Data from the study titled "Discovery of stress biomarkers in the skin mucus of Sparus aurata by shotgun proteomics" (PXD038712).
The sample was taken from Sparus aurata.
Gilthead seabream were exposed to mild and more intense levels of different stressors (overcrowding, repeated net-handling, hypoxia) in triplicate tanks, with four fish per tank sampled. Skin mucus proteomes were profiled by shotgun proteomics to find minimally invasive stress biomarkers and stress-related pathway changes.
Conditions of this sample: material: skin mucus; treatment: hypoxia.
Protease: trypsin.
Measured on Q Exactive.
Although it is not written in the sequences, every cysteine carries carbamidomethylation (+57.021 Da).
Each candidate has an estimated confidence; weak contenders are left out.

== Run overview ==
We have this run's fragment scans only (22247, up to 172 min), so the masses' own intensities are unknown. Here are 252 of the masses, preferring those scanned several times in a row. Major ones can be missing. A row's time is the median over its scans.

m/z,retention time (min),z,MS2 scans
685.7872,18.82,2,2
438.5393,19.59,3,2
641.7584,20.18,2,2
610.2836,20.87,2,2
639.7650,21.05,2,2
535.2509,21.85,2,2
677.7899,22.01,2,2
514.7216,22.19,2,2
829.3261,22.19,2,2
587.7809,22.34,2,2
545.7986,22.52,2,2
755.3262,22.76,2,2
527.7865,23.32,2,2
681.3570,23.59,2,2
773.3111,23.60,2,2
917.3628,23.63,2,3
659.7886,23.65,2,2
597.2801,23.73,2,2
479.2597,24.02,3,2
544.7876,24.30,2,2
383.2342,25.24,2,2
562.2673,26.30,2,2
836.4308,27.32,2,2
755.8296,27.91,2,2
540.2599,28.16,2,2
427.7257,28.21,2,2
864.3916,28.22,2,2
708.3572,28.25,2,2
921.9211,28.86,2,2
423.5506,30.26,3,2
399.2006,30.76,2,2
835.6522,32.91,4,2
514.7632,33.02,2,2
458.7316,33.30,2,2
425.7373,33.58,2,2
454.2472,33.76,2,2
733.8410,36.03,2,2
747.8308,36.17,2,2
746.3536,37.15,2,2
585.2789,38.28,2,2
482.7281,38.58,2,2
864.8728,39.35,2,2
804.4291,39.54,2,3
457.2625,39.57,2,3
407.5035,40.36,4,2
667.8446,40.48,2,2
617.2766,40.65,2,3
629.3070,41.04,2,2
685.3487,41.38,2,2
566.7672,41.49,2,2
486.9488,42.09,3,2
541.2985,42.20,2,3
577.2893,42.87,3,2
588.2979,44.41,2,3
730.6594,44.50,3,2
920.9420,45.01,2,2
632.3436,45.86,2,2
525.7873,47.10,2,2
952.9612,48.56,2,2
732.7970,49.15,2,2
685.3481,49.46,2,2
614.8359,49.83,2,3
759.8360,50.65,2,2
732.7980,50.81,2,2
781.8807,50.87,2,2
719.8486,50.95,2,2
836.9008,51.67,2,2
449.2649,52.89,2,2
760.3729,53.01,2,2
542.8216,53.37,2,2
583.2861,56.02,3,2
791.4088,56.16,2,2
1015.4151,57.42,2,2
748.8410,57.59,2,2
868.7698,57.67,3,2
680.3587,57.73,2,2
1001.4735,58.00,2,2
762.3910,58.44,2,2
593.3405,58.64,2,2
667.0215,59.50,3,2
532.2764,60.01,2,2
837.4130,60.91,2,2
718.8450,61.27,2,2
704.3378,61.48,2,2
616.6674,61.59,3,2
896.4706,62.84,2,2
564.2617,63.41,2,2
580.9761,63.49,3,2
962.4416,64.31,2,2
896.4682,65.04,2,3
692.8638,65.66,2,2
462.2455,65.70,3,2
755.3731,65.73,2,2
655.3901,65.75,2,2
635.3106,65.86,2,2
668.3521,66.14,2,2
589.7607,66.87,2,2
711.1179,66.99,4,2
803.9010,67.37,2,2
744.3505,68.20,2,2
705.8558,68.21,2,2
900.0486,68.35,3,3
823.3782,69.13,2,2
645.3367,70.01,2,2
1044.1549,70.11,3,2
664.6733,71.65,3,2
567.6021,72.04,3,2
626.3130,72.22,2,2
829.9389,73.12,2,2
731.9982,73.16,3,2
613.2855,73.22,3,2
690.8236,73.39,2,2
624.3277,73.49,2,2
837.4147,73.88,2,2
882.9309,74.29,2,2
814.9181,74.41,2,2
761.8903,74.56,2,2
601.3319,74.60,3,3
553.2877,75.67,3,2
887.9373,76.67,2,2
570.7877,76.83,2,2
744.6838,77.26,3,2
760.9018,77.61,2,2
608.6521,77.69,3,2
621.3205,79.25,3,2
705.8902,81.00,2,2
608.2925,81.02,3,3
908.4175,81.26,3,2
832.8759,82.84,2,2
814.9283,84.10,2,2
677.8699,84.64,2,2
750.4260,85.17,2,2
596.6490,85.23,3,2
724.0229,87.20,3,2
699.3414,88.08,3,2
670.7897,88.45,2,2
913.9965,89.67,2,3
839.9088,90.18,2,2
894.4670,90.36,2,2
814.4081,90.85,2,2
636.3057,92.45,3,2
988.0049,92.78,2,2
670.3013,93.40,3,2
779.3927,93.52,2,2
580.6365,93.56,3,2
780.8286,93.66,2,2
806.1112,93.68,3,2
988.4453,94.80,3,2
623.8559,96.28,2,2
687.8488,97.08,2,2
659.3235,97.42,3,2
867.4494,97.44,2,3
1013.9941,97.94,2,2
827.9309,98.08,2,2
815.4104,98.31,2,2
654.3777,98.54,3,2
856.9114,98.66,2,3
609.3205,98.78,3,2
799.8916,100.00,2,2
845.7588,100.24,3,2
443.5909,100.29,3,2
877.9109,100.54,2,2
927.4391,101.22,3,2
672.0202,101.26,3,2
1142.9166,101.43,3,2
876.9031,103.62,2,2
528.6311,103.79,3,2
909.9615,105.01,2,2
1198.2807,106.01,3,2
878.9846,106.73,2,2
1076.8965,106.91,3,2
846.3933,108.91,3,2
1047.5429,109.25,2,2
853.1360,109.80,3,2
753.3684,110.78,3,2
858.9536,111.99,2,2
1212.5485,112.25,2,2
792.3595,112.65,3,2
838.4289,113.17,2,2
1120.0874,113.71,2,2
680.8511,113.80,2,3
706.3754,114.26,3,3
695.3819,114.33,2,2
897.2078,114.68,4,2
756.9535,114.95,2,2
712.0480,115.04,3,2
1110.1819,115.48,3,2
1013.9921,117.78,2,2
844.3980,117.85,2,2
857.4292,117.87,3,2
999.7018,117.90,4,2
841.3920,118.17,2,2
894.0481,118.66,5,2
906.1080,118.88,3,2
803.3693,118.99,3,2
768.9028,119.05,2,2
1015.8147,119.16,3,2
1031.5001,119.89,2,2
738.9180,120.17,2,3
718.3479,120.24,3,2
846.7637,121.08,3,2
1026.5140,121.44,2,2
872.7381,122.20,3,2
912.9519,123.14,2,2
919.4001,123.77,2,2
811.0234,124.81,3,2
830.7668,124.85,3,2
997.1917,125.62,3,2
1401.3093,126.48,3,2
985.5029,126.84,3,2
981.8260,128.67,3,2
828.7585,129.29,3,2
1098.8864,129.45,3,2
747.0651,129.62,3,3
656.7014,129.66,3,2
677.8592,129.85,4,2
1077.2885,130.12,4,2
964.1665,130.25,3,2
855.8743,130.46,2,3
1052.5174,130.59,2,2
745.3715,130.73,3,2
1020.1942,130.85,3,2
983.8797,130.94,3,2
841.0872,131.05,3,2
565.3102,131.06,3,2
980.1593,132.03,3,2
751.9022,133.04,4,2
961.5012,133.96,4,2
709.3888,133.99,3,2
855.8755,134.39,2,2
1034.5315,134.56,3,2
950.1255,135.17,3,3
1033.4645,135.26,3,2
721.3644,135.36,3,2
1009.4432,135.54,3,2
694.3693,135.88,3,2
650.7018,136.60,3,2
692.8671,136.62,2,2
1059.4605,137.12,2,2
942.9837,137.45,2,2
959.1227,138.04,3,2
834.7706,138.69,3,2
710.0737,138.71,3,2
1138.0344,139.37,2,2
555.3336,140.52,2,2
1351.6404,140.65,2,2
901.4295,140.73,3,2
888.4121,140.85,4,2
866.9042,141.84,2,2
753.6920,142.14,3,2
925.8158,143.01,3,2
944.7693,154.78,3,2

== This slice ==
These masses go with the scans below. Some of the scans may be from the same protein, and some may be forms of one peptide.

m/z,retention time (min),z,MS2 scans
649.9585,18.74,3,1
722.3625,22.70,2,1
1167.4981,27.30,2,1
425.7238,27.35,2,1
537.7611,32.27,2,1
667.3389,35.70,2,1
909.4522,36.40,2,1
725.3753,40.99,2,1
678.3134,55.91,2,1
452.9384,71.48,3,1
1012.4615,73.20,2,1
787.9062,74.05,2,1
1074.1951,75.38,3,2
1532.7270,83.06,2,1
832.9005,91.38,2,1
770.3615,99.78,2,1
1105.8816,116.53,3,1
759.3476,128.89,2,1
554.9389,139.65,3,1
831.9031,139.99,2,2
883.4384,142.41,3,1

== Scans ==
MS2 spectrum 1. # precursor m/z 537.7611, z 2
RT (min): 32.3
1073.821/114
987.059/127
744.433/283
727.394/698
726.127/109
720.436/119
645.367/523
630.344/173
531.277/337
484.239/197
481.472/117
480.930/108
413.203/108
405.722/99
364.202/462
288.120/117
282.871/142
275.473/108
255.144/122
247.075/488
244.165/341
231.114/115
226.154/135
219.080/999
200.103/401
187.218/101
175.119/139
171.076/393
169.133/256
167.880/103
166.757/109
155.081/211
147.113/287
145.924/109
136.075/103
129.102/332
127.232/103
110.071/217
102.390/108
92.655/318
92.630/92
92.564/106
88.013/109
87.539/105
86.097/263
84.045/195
What each peak is:
147.11: y1
244.17: y2
531.28: y5
630.34: y6
727.39: y7
364.20: y7 2+
247.08: b2
129.10: y1-H2O
226.15: y2-H2O
405.72: y8-H2O 2+
219.08: a2
288.12: int(SEA)
413.20: int(PVSE)
484.24: int(PVSEA)
84.05: immonium E-H2O
ID: DMTPVSEAPK - 99%
From: Coronin (CORO7, A0A671Y994)

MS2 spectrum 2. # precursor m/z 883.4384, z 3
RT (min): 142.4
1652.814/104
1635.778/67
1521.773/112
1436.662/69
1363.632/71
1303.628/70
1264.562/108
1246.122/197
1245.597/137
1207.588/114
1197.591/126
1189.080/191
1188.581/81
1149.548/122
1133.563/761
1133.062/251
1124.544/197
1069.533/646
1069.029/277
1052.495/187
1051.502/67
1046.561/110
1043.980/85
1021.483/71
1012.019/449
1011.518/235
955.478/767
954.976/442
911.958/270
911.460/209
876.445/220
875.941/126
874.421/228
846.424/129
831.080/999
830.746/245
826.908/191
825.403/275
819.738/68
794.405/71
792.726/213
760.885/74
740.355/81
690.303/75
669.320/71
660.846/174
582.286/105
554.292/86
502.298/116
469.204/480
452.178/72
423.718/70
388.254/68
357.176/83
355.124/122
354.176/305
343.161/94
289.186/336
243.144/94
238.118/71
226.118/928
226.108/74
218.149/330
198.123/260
What each peak is:
218.15: y2
289.19: y3
388.25: y4
502.30: y5
794.41: y7
1051.50: y9
660.85: y11 2+
760.89: y13 2+
875.94: y15 2+
911.46: y16 2+
954.98: y17 2+
1011.52: y18 2+
1069.03: y19 2+
1133.06: y20 2+
830.75: y22 3+
740.36: b7
1124.54: y20-NH3 2+
1188.58: y21-NH3 2+
238.12: b3-H2O
343.16: int(ENV)
354.18: int(PQQ)
357.18: int(QDL)
469.20: int(PQQD)
582.29: int(PQQDL)
669.32: int(PQQDLS)
876.45: y15 2+ isotope
911.96: y16 2+ isotope
955.48: y17 2+ isotope
1012.02: y18 2+ isotope
1069.53: y19 2+ isotope
1189.08: y21-NH3 2+ isotope
ID: ASPQQDLSAVMAEIREQYENVAAK - 99%
From: Keratin 15 (krt94, A0A671TYG0) (or a close relative)

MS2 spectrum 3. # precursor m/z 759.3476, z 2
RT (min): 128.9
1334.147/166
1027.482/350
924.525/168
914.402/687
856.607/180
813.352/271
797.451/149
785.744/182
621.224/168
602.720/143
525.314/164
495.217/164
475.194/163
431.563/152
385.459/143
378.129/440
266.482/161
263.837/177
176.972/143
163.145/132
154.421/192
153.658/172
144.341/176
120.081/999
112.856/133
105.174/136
What each peak is:
813.35: y7
914.40: y8
1027.48: y9
378.13: b3
120.08: immonium F
ID: DDFLITTGFDSMR - 90%
From: Coronin (CORO7, A0A671Y994)

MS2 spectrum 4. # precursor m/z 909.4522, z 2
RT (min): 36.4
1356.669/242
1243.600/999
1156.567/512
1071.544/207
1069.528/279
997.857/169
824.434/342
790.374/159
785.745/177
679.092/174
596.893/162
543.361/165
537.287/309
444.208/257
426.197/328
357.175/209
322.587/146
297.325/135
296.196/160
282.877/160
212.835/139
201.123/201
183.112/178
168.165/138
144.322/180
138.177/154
What each peak is:
537.29: y5
824.43: y8
1069.53: y11
1156.57: y12
1243.60: y13
1356.67: y14
201.12: b2
183.11: b2-H2O
357.18: b4-H2O
444.21: b5-H2O
ID: LSSSSLSSSSASTVTSTTK - 90%
From: Keratin, type I cytoskeletal 13-like (LOC115575999, A0A671WEC4) (or a close relative)

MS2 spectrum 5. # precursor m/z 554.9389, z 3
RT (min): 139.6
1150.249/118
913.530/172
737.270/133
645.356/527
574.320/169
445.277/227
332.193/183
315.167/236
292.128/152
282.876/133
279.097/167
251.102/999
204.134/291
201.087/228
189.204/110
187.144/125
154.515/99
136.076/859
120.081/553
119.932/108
What each peak is:
204.13: y2
332.19: y3
445.28: y4
574.32: y5
645.36: y6
279.10: b2
315.17: y3-NH3
251.10: a2
201.09: int(AE)
292.13: int(SGF)
120.08: immonium F
136.08: immonium Y
ID: DYSGFYATIAELQGK - 90%
From: Keratin, type I cytoskeletal 13-like (LOC115575999, A0A671WEC4) (or a close relative)

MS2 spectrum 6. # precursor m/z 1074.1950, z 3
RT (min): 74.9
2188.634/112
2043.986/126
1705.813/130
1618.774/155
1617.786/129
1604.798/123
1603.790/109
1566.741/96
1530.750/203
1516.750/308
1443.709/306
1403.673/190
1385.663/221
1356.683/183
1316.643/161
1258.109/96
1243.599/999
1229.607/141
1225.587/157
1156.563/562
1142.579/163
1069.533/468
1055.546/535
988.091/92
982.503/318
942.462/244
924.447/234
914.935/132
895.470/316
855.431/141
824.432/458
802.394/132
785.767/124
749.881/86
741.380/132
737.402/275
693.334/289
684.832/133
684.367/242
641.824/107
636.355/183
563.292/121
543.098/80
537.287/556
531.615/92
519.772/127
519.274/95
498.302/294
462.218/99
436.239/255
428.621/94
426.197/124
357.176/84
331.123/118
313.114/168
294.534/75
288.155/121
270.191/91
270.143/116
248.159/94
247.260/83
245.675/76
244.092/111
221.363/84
Relative to scan 4, the neutral mass is about 1402.67 Da heavier. Recurring here: scan 4's y5, y8, y11, y12, y13 and y14. Moved by the same mass: scan 4's b2 to 1603.79 (b17 here).
What each peak is:
248.16: y2
436.24: y4
537.29: y5
636.36: y6
737.40: y7
824.43: y8
895.47: y9
982.50: y10
1069.53: y11
1156.56: y12
1243.60: y13
1356.68: y14
1443.71: y15
1530.75: y16
1617.79: y17
270.19: b2
498.30: b4
684.37: b6
741.38: b7
855.43: b9
942.46: b10
1055.55: b11
1142.58: b12
1229.61: b13
1316.64: b14
1403.67: b15
1516.75: b16
1603.79: b17
802.39: b17 2+
519.27: y5-H2O
1225.59: y13-H2O
924.45: b10-H2O
1385.66: b15-H2O
693.33: b15-H2O 2+
749.88: b16-H2O 2+
244.09: int(GEG)
270.14: int(SIS-H2O)
288.16: int(SIS)
1604.80: b17 isotope
ID: RLLDGEGGGSISSSSLSSSSLSSSSASTVTSTTK - 99%
From: Keratin, type I cytoskeletal 13-like (LOC115575999, A0A671WEC4) (or a close relative)

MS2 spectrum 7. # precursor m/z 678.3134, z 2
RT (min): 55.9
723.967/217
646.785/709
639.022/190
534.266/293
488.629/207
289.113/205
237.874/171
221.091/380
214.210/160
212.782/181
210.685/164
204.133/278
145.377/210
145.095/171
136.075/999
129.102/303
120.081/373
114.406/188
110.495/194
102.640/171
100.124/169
What each peak is:
204.13: y2
534.27: y5
221.09: b2
129.10: y1-H2O
136.08: immonium Y
ID: YGGSETNLGSWGK - 90%
From: Glucosidase 2 subunit beta (PRKCSH, A0A671V788)

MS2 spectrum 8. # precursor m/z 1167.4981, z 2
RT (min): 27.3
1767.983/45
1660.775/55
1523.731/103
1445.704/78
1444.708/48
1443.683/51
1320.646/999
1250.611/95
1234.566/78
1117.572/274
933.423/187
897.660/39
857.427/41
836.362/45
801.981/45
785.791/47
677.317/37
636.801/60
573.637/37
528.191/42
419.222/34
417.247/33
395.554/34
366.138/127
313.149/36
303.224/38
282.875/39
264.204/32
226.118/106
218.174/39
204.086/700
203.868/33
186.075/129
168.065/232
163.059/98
What each peak is: nothing assigned
ID: unassigned

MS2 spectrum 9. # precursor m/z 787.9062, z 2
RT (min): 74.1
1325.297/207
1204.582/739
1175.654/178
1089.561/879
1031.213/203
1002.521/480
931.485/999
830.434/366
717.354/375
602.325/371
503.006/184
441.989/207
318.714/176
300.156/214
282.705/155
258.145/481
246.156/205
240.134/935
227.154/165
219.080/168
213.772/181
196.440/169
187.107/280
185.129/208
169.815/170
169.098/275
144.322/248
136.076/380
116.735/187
What each peak is:
246.16: y2
602.33: y5
717.35: y6
830.43: y7
931.49: y8
1002.52: y9
1089.56: y10
1204.58: y11
187.11: b2
258.15: b3
169.10: b2-H2O
240.13: b3-H2O
185.13: int(AL)
300.16: int(ALD)
ID: VSALDSATLDQVEAR - 99%
From: Dynactin 2 (p50) (DCTN2, A0A671Y654)

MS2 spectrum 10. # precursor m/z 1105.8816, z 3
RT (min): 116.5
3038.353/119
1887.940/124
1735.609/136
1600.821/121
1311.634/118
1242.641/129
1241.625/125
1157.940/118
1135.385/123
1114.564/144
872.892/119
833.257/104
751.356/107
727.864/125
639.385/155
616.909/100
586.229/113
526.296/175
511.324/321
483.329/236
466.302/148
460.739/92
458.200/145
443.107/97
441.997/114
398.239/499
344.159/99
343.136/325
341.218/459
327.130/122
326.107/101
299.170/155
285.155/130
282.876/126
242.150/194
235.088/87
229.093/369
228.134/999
What each peak is:
344.16: y3
458.20: y4
228.13: b2
341.22: b3
398.24: b4
511.32: b5
639.39: b6
1114.56: b11
327.13: y3-NH3
1311.63: b14-H2O
483.33: a5
229.09: int(NN)
242.15: int(LQ)
299.17: int(GLQ)
343.14: int(NNN)
ID: NIIGLQMGTN[Deamidated]AGASQAGMTGYGRPRQIINNNP - 30%; NIIGLQMGTNAGASQAGMTGYGRPRQIIN[Deamidated]NNP - 20%; NIIGLQMGTNAGASQAGMTGYGRPRQ[Deamidated]IINNNP - 20%; NIIGLQMGTNAGASQ[Deamidated]AGMTGYGRPRQIINNNP - 5%
From: Transgelin (TAGLN, A0A671X4V3), if the peptide is right

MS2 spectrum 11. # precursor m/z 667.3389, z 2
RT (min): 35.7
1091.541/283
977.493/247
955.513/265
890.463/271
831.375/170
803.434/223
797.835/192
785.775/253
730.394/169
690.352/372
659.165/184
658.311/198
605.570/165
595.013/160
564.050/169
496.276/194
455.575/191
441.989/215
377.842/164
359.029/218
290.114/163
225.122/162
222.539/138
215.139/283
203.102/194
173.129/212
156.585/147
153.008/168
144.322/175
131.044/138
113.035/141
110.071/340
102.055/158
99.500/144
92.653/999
What each peak is:
690.35: y6
803.43: y7
890.46: y8
977.49: y9
1091.54: y11
225.12: b2-H2O
102.06: a1
215.14: a2
ID: ELGGSSLNTNSVR - 90%
From: Thioredoxin reductase 1, cytoplasmic (TXNRD1, A0A671WLF3)

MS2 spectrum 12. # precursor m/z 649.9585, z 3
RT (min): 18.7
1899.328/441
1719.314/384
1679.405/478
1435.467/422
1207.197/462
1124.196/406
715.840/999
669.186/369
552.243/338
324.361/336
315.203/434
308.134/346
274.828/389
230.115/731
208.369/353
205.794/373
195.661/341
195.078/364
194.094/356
What each peak is:
315.20: y3
715.84: y13 2+
230.12: b2
ID: TQCQPEDEGKEETTPAK - 60%
From: Trichohyalin-like (LOC115580185, A0A671TIU8), if the peptide is right

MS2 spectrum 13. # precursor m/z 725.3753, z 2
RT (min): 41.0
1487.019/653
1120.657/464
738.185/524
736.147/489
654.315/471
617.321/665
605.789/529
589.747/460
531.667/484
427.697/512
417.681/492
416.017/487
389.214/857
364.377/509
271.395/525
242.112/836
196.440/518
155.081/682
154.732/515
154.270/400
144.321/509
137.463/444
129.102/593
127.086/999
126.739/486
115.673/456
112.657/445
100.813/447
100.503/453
What each peak is: nothing assigned
ID: no peptide assigned

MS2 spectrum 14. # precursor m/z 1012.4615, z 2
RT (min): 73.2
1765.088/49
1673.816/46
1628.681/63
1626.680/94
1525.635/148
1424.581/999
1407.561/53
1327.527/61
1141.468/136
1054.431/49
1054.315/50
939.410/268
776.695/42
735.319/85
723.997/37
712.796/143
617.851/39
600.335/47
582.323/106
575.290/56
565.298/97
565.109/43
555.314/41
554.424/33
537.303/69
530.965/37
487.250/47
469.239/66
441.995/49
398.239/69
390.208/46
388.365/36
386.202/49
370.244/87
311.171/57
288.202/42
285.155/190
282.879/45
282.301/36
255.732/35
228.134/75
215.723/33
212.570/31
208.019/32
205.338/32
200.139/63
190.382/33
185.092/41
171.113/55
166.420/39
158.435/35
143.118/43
What each peak is:
390.21: y3
575.29: y5
735.32: y6
939.41: y8
1054.43: y9
1141.47: y10
1327.53: y12
1424.58: y13
712.80: y13 2+
1525.64: y14
1626.68: y15
171.11: b2
285.16: b3
398.24: b4
600.34: b6
1407.56: y13-NH3
582.32: b6-H2O
143.12: a2
370.24: a4
200.14: int(LN-CO)
228.13: int(LN)
ID: GLNLTTPGESDGFCANSQR - 99%
From: Coronin (CORO7, A0A671Y994)

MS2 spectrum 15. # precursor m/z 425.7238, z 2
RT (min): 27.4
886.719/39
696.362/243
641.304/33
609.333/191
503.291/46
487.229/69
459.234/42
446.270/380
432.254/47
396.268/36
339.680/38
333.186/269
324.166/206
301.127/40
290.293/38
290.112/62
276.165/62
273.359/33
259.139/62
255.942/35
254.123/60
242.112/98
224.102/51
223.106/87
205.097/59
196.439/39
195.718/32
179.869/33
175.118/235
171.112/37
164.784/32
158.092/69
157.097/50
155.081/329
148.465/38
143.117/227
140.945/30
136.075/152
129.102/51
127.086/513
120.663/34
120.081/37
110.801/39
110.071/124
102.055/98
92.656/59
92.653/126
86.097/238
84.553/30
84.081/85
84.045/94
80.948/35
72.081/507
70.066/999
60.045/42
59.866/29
What each peak is:
175.12: y1
276.17: y2
446.27: y4
609.33: y5
696.36: y6
155.08: b2
242.11: b3
158.09: y1-NH3
259.14: y2-NH3
339.68: y6-H2O 2+
224.10: b3-H2O
127.09: a2
143.12: int(GL-CO)
171.11: int(GL)
60.05: immonium S
70.07: immonium P
86.10: immonium L/I
136.08: immonium Y
ID: GPSYGLTR - 99%
From: Transgelin (TAGLN, A0A671X4V3)
Likely also present: SVHYPGEAVGTR [z=3] - b3 324.17, y3 333.19, y4 432.25, b4 487.23, y5 503.29, b6 641.30

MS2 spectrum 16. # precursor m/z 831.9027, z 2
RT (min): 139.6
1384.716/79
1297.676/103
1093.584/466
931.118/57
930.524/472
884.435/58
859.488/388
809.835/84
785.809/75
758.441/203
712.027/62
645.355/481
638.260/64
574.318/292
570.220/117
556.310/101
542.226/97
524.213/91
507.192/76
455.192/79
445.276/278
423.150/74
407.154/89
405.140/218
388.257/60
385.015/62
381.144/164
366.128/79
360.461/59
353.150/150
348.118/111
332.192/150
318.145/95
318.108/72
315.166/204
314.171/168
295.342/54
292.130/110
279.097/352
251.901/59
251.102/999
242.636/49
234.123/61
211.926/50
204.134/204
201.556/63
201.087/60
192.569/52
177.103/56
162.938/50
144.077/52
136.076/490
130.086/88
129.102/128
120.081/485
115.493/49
The same neutral mass as scan 5, at another charge and at about the same time. Shared peaks include scan 5's b2, y2, y3, y4, y5 and y6.
What each peak is:
204.13: y2
332.19: y3
445.28: y4
574.32: y5
645.36: y6
758.44: y7
859.49: y8
930.52: y9
1093.58: y10
1297.68: y12
1384.72: y13
279.10: b2
366.13: b3
423.15: b4
570.22: b5
129.10: y1-H2O
130.09: y1-NH3
315.17: y3-NH3
556.31: y5-H2O
348.12: b3-H2O
405.14: b4-H2O
251.10: a2
542.23: a5
201.09: int(AE)
292.13: int(SGF)
314.17: int(IAE)
455.19: int(YSGF)
120.08: immonium F
136.08: immonium Y
ID: DYSGFYATIAELQGK - 99%
From: Keratin, type I cytoskeletal 13-like (LOC115575999, A0A671WEC4) (or a close relative)

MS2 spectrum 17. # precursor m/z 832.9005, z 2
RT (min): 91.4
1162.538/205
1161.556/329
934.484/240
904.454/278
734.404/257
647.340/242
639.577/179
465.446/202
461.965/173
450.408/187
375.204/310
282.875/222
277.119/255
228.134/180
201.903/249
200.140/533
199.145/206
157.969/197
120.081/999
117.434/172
What each peak is:
647.34: y6
904.45: y8
1161.56: y11
228.13: b2
375.20: b3
200.14: a2
277.12: int(FE)
120.08: immonium F
ID: NLFEAGEAWSQSPTK - 90%
From: Non-muscle caldesmon-like (lsp1a, A0A671U8L8)

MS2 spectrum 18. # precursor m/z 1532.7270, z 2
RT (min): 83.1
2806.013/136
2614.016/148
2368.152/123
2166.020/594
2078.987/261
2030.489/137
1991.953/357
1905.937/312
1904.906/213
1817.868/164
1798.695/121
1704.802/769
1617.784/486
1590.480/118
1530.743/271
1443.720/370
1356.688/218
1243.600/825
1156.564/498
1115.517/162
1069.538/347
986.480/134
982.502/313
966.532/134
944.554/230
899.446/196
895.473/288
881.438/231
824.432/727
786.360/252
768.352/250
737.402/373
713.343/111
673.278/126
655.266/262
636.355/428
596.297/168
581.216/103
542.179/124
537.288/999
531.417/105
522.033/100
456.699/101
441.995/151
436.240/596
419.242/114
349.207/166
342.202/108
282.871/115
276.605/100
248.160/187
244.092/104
Against scan 6, this peptide measures about 156.12 Da lighter. Shared peaks include that scan's y10, y11, y12, y13, y14, y15, y16 and y17.
What each peak is:
248.16: y2
349.21: y3
436.24: y4
537.29: y5
636.36: y6
737.40: y7
824.43: y8
895.47: y9
982.50: y10
1069.54: y11
1156.56: y12
1243.60: y13
1356.69: y14
1443.72: y15
1530.74: y16
1617.78: y17
1704.80: y18
1904.91: y20
1991.95: y21
2078.99: y22
2166.02: y23
342.20: b3
786.36: b9
899.45: b10
986.48: b11
768.35: b9-H2O
881.44: b10-H2O
244.09: int(GEG)
ID: LLDGEGGGSISSSSLSSSSLSSSSASTVTSTTK - 90%
From: Keratin, type I cytoskeletal 13-like (LOC115575999, A0A671WEC4) (or a close relative)

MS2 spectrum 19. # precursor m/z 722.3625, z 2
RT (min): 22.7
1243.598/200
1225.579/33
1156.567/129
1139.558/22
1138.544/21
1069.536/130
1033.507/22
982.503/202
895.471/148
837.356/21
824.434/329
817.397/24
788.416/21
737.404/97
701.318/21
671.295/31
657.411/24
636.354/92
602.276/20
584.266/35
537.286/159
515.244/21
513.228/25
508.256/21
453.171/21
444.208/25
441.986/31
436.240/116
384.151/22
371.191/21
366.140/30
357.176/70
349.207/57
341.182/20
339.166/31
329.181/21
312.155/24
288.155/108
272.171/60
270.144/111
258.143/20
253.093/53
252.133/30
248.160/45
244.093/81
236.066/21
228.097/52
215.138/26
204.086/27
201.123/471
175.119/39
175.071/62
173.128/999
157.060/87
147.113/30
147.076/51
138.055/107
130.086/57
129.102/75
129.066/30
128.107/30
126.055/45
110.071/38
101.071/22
Relative to scan 4, the neutral mass is about 374.18 Da lighter. Recurring here: scan 4's y5, y8, y11, y12 and y13. Shifted by that mass: scan 4's y14 to 982.50 (y10 here).
What each peak is:
147.11: y1
248.16: y2
349.21: y3
436.24: y4
537.29: y5
636.35: y6
737.40: y7
824.43: y8
895.47: y9
982.50: y10
1069.54: y11
1156.57: y12
1243.60: y13
201.12: b2
288.16: b3
129.10: y1-H2O
130.09: y1-NH3
1225.58: y13-H2O
270.14: b3-H2O
357.18: b4-H2O
444.21: b5-H2O
602.28: b7-H2O
173.13: a2
147.08: int(SS-CO)
157.06: int(SS-H2O)
175.07: int(SS)
ID: SLSSSSASTVTSTTK - 99%
From: Keratin, type I cytoskeletal 13-like (LOC115575999, A0A671WEC4) (or a close relative)

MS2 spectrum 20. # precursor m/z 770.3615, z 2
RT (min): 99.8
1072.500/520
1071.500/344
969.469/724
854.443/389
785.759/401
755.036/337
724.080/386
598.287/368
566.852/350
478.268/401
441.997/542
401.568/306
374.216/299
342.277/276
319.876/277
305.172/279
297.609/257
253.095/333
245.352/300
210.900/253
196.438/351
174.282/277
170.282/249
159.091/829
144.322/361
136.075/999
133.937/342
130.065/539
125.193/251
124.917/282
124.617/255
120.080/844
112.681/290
What each peak is:
478.27: y4
854.44: y7
969.47: y8
598.29: y10 2+
374.22: y3-NH3
136.08: immonium Y
159.09: immonium W
ID: WTGPEDNVYSLMK - 90%
From: Glucosidase 2 subunit beta (PRKCSH, A0A671V788)

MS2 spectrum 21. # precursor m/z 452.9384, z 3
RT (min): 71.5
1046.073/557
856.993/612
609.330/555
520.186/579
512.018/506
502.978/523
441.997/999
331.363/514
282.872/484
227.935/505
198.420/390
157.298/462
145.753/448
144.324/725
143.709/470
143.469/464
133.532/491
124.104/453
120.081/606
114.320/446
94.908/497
What each peak is:
609.33: y5
120.08: immonium F
ID: HIKQLKFEVSK - 60%
From: Zgc:113176 (A0A671UQX4), if the peptide is right

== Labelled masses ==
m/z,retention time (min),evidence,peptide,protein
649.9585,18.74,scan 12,TQCQPEDEGKEETTPAK (uncertain),"Trichohyalin-like (A0A671TIU8), if the peptide is right"
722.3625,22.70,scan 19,SLSSSSASTVTSTTK,"Keratin, type I cytoskeletal 13-like (A0A671WEC4) (or a close relative)"
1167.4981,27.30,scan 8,unknown,-
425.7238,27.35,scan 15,GPSYGLTR,TAGLN
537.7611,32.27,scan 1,DMTPVSEAPK,CORO7
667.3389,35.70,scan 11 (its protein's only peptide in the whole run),ELGGSSLNTNSVR,TXNRD1 (rests on one peptide)
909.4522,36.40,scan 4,LSSSSLSSSSASTVTSTTK,"Keratin, type I cytoskeletal 13-like (A0A671WEC4) (or a close relative)"
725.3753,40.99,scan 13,unknown,-
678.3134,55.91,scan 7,YGGSETNLGSWGK,PRKCSH
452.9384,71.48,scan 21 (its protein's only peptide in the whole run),HIKQLKFEVSK (uncertain),"Zgc:113176 (A0A671UQX4), if the peptide is right (rests on one peptide)"
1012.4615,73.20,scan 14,GLNLTTPGESDGFCANSQR,CORO7
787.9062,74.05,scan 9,VSALDSATLDQVEAR,DCTN2
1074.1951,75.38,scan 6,RLLDGEGGGSISSSSLSSSSLSSSSASTVTSTTK,"Keratin, type I cytoskeletal 13-like (A0A671WEC4) (or a close relative)"
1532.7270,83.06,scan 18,LLDGEGGGSISSSSLSSSSLSSSSASTVTSTTK,"Keratin, type I cytoskeletal 13-like (A0A671WEC4) (or a close relative)"
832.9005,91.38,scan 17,NLFEAGEAWSQSPTK,lsp1a
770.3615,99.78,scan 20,WTGPEDNVYSLMK,PRKCSH
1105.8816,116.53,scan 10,NIIGLQMGTN[Deamidated]AGASQAGMTGYGRPRQIINNNP (only a guess),"TAGLN, if the peptide is right"
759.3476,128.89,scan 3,DDFLITTGFDSMR,CORO7
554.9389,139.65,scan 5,DYSGFYATIAELQGK,"Keratin, type I cytoskeletal 13-like (A0A671WEC4) (or a close relative)"
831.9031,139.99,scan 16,DYSGFYATIAELQGK,"Keratin, type I cytoskeletal 13-like (A0A671WEC4) (or a close relative)"
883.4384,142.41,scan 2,ASPQQDLSAVMAEIREQYENVAAK,krt94 (or a close relative)

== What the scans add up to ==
- Scans 1, 3 and 14: 3 peptides of Coronin (CORO7, A0A671Y994). These scans cover residues 226-238, 496-514 and 865-874 of its 930 residues.
- Scans 4, 5, 6, 16, 18 and 19: 5 peptides of Keratin, type I cytoskeletal 13-like (LOC115575999, A0A671WEC4). These scans cover residues 145-159 and 401-434 of its 461 residues.
- Scans 7 and 20: 2 peptides of Glucosidase 2 subunit beta (PRKCSH, A0A671V788). These scans cover residues 443-468 of its 532 residues.